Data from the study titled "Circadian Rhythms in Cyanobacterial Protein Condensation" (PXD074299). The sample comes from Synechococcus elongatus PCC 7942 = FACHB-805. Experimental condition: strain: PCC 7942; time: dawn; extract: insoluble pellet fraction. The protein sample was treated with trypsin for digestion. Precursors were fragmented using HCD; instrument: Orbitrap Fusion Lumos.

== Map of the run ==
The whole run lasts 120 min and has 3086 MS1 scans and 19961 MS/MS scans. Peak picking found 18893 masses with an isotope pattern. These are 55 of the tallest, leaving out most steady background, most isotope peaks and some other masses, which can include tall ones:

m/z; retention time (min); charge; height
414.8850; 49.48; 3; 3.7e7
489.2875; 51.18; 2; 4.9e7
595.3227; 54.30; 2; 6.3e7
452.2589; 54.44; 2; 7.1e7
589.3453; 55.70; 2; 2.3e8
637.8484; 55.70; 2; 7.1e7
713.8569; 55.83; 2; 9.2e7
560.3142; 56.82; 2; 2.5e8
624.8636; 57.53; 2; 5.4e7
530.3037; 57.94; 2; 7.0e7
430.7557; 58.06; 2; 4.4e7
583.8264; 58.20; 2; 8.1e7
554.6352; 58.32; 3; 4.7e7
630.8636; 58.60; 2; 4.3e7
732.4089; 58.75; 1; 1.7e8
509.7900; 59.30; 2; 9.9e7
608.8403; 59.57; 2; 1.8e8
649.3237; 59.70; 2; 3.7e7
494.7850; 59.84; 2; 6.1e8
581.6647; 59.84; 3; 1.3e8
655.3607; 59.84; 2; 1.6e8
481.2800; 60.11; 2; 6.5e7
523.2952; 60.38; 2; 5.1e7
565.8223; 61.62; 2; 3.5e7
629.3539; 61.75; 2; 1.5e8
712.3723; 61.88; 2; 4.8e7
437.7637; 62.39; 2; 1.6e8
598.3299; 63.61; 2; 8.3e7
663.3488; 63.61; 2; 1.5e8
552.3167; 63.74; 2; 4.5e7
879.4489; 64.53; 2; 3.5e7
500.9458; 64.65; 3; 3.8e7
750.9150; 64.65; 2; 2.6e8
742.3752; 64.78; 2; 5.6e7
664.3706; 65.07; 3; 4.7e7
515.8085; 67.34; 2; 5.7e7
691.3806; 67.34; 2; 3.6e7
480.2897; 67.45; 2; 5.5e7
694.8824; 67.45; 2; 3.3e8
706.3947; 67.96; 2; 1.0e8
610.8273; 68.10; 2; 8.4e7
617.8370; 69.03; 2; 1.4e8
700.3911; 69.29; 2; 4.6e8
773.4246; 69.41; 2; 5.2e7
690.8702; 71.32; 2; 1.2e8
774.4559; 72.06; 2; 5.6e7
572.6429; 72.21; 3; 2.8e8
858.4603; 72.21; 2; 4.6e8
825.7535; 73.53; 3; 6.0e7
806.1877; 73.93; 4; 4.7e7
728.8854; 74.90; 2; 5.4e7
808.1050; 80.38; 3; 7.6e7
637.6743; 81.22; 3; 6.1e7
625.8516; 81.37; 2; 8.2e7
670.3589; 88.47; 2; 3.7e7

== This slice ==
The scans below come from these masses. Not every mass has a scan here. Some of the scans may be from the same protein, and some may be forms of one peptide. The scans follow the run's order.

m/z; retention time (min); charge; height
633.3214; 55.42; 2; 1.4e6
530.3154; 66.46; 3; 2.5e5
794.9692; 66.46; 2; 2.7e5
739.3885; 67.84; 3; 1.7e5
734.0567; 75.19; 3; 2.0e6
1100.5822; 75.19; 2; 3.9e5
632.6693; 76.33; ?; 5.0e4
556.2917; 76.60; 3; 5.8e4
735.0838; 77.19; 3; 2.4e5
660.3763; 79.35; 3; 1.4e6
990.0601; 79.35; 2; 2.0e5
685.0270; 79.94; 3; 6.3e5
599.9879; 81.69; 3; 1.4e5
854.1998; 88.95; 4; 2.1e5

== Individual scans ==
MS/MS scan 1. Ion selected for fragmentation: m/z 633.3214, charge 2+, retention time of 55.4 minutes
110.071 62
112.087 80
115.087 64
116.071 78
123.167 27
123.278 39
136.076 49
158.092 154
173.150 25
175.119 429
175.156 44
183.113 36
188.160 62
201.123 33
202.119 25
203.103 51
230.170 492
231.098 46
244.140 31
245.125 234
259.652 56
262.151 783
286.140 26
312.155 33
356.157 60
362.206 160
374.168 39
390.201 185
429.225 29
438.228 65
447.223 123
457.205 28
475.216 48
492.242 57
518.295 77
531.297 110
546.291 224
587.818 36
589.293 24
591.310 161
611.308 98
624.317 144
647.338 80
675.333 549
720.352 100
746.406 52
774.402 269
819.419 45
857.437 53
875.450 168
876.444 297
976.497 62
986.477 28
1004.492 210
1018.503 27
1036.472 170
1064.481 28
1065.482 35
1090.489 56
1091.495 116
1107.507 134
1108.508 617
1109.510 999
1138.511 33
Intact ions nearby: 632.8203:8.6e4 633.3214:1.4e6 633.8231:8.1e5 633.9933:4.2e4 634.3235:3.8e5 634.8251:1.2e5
Marked peaks:
- y1, 175.12
- y2, 262.15
- y4, 492.24
- y5, 591.31
- y6, 720.35
- y7, 819.42
- y8, 876.44
- b1, 390.20
- b2, 447.22
- b3, 546.29
- b4, 675.33
- b5, 774.40
- b6, 875.45
- b7, 1004.49
- y1-NH3, 158.09
- y2-H2O, 244.14
- y2-NH3, 245.13
- y3-NH3, 374.17
- y4-NH3, 475.22
- b6-H2O, 857.44
- b7-H2O, 986.48
- a1, 362.21
- a3, 518.30
- a4, 647.34
- a5, 746.41
- a7, 976.50
- parent-H2O 2+, 624.32
- internal VT-H2O, 183.11
- internal VT, 201.12
- internal TE-CO, 203.10
- internal TE, 231.10
- internal GVE, 286.14
- immonium R-NH3, 112.09
- whole tag, 230.17
Sequence: [TMT6plex]-C[Carbamidomethyl]GVEVTESR - confident, 99%

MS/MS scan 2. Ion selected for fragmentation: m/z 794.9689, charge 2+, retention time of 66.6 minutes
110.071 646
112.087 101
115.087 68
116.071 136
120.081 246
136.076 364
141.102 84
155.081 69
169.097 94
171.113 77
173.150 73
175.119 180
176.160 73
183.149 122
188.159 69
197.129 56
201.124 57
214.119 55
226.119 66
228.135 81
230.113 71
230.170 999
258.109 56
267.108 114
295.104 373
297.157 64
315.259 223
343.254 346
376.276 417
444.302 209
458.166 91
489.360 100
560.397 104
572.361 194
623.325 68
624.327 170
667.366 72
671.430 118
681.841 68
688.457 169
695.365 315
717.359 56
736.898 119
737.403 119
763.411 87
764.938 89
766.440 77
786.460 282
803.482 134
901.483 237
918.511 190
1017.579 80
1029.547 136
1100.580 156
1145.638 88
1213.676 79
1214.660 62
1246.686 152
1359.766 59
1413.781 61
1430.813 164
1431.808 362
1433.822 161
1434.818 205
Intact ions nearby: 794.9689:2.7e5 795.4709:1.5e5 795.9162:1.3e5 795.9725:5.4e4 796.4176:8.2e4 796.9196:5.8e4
Marked peaks:
- y1, 376.28
- y2, 489.36
- y3, 560.40
- y4, 688.46
- y5, 803.48
- y6, 918.51
- y7, 1017.58
- y8, 1145.64
- y9, 1246.69
- b1, 343.25
- b2, 444.30
- b3, 572.36
- b4, 671.43
- b5, 786.46
- b6, 901.48
- b7, 1029.55
- b8, 1100.58
- a1, 315.26
- whole tag, 230.17
Sequence: [TMT6plex]-LTQVDDQAIK[TMT6plex] - confident, 99%

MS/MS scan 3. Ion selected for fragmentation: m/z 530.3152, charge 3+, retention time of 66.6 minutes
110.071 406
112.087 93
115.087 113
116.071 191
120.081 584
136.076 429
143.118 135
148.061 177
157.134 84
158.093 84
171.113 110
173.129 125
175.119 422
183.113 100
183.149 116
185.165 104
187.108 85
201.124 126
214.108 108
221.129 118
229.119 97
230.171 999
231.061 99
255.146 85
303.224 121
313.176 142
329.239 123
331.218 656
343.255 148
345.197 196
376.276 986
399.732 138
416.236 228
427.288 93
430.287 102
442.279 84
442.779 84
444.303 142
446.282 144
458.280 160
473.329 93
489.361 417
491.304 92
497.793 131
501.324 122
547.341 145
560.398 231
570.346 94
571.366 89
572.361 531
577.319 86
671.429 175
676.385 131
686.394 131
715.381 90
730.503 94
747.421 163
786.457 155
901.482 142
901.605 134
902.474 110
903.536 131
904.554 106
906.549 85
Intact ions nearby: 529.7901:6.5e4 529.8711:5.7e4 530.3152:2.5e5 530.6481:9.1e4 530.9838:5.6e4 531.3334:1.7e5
The same neutral mass as scan 2, in a different charge state and at about the same time. Recurring here: that scan's b2, b3, b4, b5, b6, y1, y2 and y3.
Marked peaks:
- y1, 376.28
- y2, 489.36
- y3, 560.40
- y9 3+, 416.24
- b1, 343.26
- b2, 444.30
- b3, 572.36
- b4, 671.43
- b5, 786.46
- b6, 901.48
- whole tag, 230.17
- b6 13C, 902.47
Sequence: [TMT6plex]-LTQVDDQAIK[TMT6plex] - confident, 99%

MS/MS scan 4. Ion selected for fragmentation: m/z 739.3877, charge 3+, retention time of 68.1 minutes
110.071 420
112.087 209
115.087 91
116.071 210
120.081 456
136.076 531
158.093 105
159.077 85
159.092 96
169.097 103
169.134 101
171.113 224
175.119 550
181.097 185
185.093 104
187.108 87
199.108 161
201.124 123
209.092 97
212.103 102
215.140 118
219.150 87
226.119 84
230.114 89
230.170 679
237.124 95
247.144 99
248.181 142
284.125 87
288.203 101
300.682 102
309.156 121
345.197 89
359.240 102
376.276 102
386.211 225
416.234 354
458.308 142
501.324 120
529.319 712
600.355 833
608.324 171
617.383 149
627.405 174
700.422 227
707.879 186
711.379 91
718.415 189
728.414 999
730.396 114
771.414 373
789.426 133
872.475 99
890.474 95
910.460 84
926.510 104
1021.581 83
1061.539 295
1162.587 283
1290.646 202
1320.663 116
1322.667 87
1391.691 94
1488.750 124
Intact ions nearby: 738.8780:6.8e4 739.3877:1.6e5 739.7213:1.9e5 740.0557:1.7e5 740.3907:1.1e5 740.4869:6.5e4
Marked peaks:
- y1, 175.12
- y2, 288.20
- y3, 359.24
- y4, 458.31
- y6, 789.43
- y7, 890.47
- y9, 1061.54
- y10, 1162.59
- y11, 1290.65
- y12, 1391.69
- y13, 1488.75
- b1, 345.20
- b2, 416.23
- b3, 529.32
- b4, 600.36
- b5, 728.41
- b7, 926.51
- y1-NH3, 158.09
- y6-H2O, 771.41
- y6-H2O 2+, 386.21
- a3, 501.32
- a5, 700.42
- internal TG, 159.08
- internal VA, 171.11
- internal PT-H2O, 181.10
- internal PT, 199.11
- internal TQ-H2O, 212.10
- internal QP, 226.12
- internal TQ, 230.11
- immonium R-NH3, 112.09
- immonium W, 159.09
- whole tag, 230.17
Sequence: [TMT6plex]-DALAQPTQTGNTW[Oxidation]EVALR - leaning, 75%; or other - doubtful, 25%

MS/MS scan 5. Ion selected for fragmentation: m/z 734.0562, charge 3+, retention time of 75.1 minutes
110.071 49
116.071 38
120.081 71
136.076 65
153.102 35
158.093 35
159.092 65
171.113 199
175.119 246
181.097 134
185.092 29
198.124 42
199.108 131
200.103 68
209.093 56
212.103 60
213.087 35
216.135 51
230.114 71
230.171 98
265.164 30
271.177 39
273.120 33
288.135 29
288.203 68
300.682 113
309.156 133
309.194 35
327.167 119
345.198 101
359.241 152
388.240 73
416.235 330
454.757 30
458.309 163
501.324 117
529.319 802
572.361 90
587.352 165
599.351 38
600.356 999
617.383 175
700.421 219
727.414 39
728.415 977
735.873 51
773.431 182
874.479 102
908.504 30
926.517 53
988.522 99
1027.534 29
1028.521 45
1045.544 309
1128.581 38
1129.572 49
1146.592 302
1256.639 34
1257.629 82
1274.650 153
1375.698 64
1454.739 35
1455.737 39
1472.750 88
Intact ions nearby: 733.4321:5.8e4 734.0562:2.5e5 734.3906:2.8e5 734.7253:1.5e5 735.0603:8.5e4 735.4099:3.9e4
Marked peaks:
- y1, 175.12
- y2, 288.20
- y3, 359.24
- y4, 458.31
- y5, 587.35
- y6, 773.43
- y7, 874.48
- y8, 988.52
- y9, 1045.54
- y10, 1146.59
- y11, 1274.65
- y12, 1375.70
- y13, 1472.75
- b1, 345.20
- b2, 416.24
- b3, 529.32
- b4, 600.36
- b5, 728.42
- b7, 926.52
- y1-NH3, 158.09
- y2-NH3, 271.18
- y9-H2O, 1027.53
- y9-NH3, 1028.52
- y10-H2O, 1128.58
- y10-NH3, 1129.57
- y11-H2O, 1256.64
- y11-NH3, 1257.63
- y13-H2O, 1454.74
- y13-NH3, 1455.74
- b7-H2O, 908.50
- a2, 388.24
- a3, 501.32
- a4, 572.36
- a5, 700.42
- internal VA, 171.11
- internal PT-H2O, 181.10
- internal PT, 199.11
- internal AQ, 200.10
- internal TQ-H2O, 212.10
- internal TQ, 230.11
- internal TGN, 273.12
- internal TW, 288.14
- internal QPT-H2O, 309.16
- internal QPT, 327.17
- immonium W, 159.09
- whole tag, 230.17
Sequence: [TMT6plex]-DALAQPTQTGNTWEVALR - confident, 99%

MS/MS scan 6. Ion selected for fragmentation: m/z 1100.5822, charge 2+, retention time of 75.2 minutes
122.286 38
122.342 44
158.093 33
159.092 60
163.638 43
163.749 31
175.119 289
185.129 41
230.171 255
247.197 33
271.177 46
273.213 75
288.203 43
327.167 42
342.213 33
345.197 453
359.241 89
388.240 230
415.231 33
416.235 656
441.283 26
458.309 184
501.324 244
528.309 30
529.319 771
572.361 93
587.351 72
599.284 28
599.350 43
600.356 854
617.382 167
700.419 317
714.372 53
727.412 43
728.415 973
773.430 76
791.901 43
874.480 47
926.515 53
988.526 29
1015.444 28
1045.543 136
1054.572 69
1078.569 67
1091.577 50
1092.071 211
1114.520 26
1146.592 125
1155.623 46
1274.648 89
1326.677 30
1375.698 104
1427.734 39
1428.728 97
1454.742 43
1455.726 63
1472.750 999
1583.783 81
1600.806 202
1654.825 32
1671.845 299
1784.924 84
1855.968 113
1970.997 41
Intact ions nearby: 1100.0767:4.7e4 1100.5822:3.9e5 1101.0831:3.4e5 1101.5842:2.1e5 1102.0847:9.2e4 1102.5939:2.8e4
Same neutral mass as scan 5, in a different charge state and at about the same time. The peaks in common include that scan's y6, y7, y8, y9, y10, y11, y12 and y13.
Marked peaks:
- y1, 175.12
- y2, 288.20
- y3, 359.24
- y4, 458.31
- y5, 587.35
- y6, 773.43
- y7, 874.48
- y8, 988.53
- y9, 1045.54
- y10, 1146.59
- y11, 1274.65
- y12, 1375.70
- y13, 1472.75
- y14, 1600.81
- y15, 1671.85
- y16, 1784.92
- y17, 1855.97
- b1, 345.20
- b2, 416.24
- b3, 529.32
- b4, 600.36
- b5, 728.42
- b7, 926.52
- b8, 1054.57
- b9, 1155.62
- b11, 1326.68
- b12, 1427.73
- y1-NH3, 158.09
- y2-NH3, 271.18
- y3-NH3, 342.21
- y4-NH3, 441.28
- y13-H2O, 1454.74
- y13-NH3, 1455.73
- y14-NH3, 1583.78
- y14-H2O 2+, 791.90
- y15-NH3, 1654.83
- a2, 388.24
- a3, 501.32
- a4, 572.36
- a5, 700.42
- parent-H2O 2+, 1091.58
- parent-NH3 2+, 1092.07
- internal AL, 185.13
- internal QPT, 327.17
- internal PTQTGN, 599.28
- immonium W, 159.09
- whole tag, 230.17
Sequence: [TMT6plex]-DALAQPTQTGNTWEVALR - confident, 99%

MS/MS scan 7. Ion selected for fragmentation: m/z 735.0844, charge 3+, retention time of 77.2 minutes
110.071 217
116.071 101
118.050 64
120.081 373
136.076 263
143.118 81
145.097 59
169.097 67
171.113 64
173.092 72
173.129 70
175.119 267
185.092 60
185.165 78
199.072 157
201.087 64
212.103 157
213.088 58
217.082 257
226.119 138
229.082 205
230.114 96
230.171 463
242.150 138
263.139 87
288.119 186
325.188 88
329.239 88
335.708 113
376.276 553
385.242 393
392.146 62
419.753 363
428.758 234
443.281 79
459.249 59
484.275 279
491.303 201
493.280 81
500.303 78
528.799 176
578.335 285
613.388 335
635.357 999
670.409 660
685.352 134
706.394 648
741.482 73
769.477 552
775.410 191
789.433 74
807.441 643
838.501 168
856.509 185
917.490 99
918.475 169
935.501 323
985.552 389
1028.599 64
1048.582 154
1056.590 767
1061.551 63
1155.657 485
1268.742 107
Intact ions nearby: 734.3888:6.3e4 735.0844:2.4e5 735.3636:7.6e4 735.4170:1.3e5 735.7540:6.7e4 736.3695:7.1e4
Marked peaks:
- y1, 376.28
- y2, 491.30
- y3, 578.34
- y4, 635.36
- y5, 706.39
- y6, 807.44
- y7, 935.50
- y8, 1048.58
- b1, 329.24
- b2, 443.28
- b3, 500.30
- b4, 613.39
- b5, 670.41
- b6, 769.48
- b7, 856.51
- b8, 985.55
- b9, 1056.59
- b10, 1155.66
- b11, 1268.74
- y6-H2O, 789.43
- y7-H2O, 917.49
- y7-NH3, 918.48
- y7-H2O 2+, 459.25
- b7-H2O, 838.50
- a6, 741.48
- a9, 1028.60
- internal GL-CO, 143.12
- internal TA-CO, 145.10
- internal GL, 171.11
- internal TA, 173.09
- internal SE-H2O, 199.07
- internal EA, 201.09
- internal QT-H2O, 212.10
- internal SE, 217.08
- internal QT, 230.11
- internal IQ, 242.15
- internal SEA, 288.12
- whole tag, 230.17
Sequence: [TMT6plex]-VNGLGVSEAVIQTAGSDK[TMT6plex] - confident, 99%

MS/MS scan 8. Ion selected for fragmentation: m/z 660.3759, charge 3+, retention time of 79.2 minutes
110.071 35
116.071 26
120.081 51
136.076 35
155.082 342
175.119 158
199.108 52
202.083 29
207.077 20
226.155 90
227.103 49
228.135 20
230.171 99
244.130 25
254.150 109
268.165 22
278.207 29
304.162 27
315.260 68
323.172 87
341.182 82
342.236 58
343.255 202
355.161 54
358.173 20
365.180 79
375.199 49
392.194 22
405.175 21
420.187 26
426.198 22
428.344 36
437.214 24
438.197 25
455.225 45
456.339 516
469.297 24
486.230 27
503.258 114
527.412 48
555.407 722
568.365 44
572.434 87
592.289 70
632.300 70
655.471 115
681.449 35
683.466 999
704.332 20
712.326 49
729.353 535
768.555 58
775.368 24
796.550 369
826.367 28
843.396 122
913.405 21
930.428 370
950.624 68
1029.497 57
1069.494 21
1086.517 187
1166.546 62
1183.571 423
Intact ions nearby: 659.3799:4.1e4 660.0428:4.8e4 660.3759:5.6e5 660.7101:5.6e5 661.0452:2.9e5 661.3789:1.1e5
Marked peaks:
- y1, 175.12
- y2, 304.16
- y3, 375.20
- y4, 503.26
- y5, 632.30
- y6, 729.35
- y6 2+, 365.18
- y7, 843.40
- y8, 930.43
- y9, 1029.50
- y10, 1086.52
- y11, 1183.57
- y11 2+, 592.29
- b1, 343.26
- b2, 456.34
- b3, 555.41
- b4, 683.47
- b5, 796.55
- b7, 950.62
- y3-NH3, 358.17
- y4-NH3, 486.23
- y6-NH3, 712.33
- y7-NH3, 826.37
- y8-NH3, 913.41
- y10-NH3, 1069.49
- y11-NH3, 1166.55
- a1, 315.26
- a2, 428.34
- a3, 527.41
- a4, 655.47
- a5, 768.56
- internal PG, 155.08
- internal PE-CO, 199.11
- internal SN, 202.08
- internal PE, 227.10
- internal VQ, 228.14
- internal GVS, 244.13
- internal PGV, 254.15
- internal LPG, 268.17
- internal PGVS, 341.18
- internal PEQ, 355.16
- internal PEQA, 426.20
- internal PGVSN, 455.23
- whole tag, 230.17
Sequence: [TMT6plex]-ILVQLPGVSNPEQAER - confident, 99%

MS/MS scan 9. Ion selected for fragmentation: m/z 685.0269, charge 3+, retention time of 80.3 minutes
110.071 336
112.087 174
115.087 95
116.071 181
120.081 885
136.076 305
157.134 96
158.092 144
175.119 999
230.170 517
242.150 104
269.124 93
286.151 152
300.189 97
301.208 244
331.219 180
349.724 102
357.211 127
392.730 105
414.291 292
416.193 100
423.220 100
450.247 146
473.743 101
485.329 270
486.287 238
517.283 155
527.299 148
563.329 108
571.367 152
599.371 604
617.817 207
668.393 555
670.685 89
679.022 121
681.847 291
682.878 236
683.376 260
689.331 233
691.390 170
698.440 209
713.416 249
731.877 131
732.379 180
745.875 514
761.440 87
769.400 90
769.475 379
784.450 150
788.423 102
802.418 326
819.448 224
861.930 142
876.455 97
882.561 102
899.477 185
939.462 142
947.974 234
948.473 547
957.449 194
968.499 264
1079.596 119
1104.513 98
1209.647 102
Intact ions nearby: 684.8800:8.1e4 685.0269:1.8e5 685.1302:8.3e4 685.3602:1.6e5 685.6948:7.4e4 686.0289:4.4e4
Marked peaks:
- y1, 175.12
- y3, 450.25
- y4, 563.33
- y5, 691.39
- y6, 819.45
- y8, 1079.60
- y10 2+, 682.88
- y14 2+, 861.93
- b1, 331.22
- b3, 517.28
- b5, 689.33
- b6 2+, 423.22
- b9 2+, 617.82
- b10 2+, 681.85
- b11 2+, 745.88
- b12 2+, 802.42
- y1-NH3, 158.09
- y2-NH3, 286.15
- y11-NH3 2+, 731.88
- b7-NH3, 957.45
- b8-NH3, 1104.51
- parent-H2O 3+, 679.02
- internal LQ, 242.15
- immonium R-NH3, 112.09
- immonium F, 120.08
- whole tag, 230.17
- y10 2+ 13C, 683.38
- y11-NH3 2+ 13C, 732.38
Sequence: [TMT6plex]-TGEGDREFLQQIFQR - confident, 99%

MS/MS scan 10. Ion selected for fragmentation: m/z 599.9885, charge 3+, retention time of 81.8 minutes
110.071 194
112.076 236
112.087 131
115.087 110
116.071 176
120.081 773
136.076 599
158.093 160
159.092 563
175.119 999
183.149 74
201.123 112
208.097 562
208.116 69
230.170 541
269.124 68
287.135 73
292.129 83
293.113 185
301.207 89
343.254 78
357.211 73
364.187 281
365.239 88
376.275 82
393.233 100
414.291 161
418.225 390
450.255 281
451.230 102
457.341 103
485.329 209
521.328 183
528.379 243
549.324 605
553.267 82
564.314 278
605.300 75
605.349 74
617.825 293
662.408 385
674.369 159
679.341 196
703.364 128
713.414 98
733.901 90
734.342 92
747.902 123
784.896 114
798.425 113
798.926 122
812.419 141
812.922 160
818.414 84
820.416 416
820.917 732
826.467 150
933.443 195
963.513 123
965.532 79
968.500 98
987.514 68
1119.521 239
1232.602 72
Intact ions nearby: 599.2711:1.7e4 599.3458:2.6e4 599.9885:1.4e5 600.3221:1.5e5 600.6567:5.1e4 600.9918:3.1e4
Marked peaks:
- y1, 175.12
- y3, 451.23
- y4, 564.31
- y5, 679.34
- y6 2+, 418.23
- y11 2+, 703.36
- b1, 393.23
- b2, 450.26
- b3, 549.32
- b4, 662.41
- b6, 963.51
- b8 2+, 617.83
- b9 2+, 674.37
- b10 2+, 747.90
- b11 2+, 812.42
- y1-NH3, 158.09
- y2-NH3, 287.14
- y6-NH3, 818.41
- y7-NH3, 933.44
- y8-NH3, 1119.52
- y9-NH3, 1232.60
- a1, 365.24
- a3, 521.33
- immonium R-NH3, 112.09
- immonium F, 120.08
- immonium Y, 136.08
- immonium W, 159.09
- whole tag, 230.17
- b11 2+ 13C, 812.92
Sequence: [TMT6plex]-YGVIWDRDLFER - confident, 99%

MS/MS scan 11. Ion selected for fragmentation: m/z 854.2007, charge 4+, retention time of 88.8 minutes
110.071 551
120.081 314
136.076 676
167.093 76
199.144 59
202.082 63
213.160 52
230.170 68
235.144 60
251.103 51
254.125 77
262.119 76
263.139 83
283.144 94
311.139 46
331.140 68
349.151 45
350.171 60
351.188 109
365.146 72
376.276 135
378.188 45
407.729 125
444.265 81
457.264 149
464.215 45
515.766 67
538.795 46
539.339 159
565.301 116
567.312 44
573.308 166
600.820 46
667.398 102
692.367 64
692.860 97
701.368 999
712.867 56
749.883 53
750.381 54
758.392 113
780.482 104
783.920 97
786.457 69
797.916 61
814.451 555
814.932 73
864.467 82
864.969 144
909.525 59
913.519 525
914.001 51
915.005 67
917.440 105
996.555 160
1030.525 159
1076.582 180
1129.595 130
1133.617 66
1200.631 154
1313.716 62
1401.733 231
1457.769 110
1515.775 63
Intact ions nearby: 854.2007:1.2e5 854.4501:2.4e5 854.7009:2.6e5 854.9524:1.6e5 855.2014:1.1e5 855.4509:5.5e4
Marked peaks:
- y1, 376.28
- y2, 539.34
- y3, 667.40
- y4, 780.48
- y5, 909.53
- y6, 996.56
- y7, 1133.62
- y7 2+, 567.31
- y10, 1401.73
- y11, 1515.78
- y11 2+, 758.39
- y12 2+, 814.93
- y13 2+, 864.47
- y14 2+, 914.00
- b2, 444.27
- b3, 573.31
- b4, 701.37
- b5, 814.45
- b6, 913.52
- b7, 1076.58
- y10-H2O 2+, 692.37
- y10-NH3 2+, 692.86
- y11-NH3 2+, 749.88
- a5, 786.46
- internal VV, 199.14
- internal NS, 202.08
- internal IV, 213.16
- internal VY-CO, 235.14
- internal SY, 251.10
- internal FN, 262.12
- internal VY, 263.14
- internal YF-CO, 283.14
- internal YF, 311.14
- internal FNS-H2O, 331.14
- internal FNS, 349.15
- internal SYV, 350.17
- internal NSY, 365.15
- internal NSYV, 464.22
- immonium H, 110.07
- immonium F, 120.08
- immonium Y, 136.08
- whole tag, 230.17
- y11-NH3 2+ 13C, 750.38
- y13 2+ 13C, 864.97
Sequence: [TMT6plex]-DVEQIVYFNSYVVLNPGNHSELQYK[TMT6plex] - confident, 99%

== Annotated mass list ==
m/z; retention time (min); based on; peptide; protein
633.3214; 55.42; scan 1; [TMT6plex]-C[Carbamidomethyl]GVEVTESR; rpoC1
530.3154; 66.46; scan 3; [TMT6plex]-LTQVDDQAIK[TMT6plex]; Uncharacterized protein SEC0006 (Q8KPV2)
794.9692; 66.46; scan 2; [TMT6plex]-LTQVDDQAIK[TMT6plex]; Uncharacterized protein SEC0006 (Q8KPV2)
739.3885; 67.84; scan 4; [TMT6plex]-DALAQPTQTGNTW[Oxidation]EVALR (uncertain); secD, if the peptide is right
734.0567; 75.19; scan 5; [TMT6plex]-DALAQPTQTGNTWEVALR; secD
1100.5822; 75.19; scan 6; [TMT6plex]-DALAQPTQTGNTWEVALR; secD
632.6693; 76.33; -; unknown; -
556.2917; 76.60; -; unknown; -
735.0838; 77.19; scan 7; [TMT6plex]-VNGLGVSEAVIQTAGSDK[TMT6plex]; secD
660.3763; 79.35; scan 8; [TMT6plex]-ILVQLPGVSNPEQAER; secD
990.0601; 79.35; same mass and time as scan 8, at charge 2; [TMT6plex]-ILVQLPGVSNPEQAER; secD
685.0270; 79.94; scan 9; [TMT6plex]-TGEGDREFLQQIFQR; Uncharacterized protein SEC0006 (Q8KPV2)
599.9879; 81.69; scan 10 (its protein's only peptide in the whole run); [TMT6plex]-YGVIWDRDLFER; aroB (rests on one peptide)
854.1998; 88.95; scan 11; [TMT6plex]-DVEQIVYFNSYVVLNPGNHSELQYK[TMT6plex]; rpoC1

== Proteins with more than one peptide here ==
- Scans 1 and 11: 2 peptides of DNA-directed RNA polymerase subunit gamma (rpoC1, P42079). These scans cover residues 88-96 and 134-158 of its 624 residues.
- Scans 2, 3 and 9: 2 peptides of Uncharacterized protein SEC0006 (SEC0006, Q8KPV2). These scans cover residues 238-247 and 511-525 of its 893 residues.
- Scans 5, 6, 7 and 8: 3 peptides of Protein translocase subunit SecD (secD, Q31RZ5). These scans cover residues 68-101 and 178-195 of its 464 residues. Scan 4 may belong here too.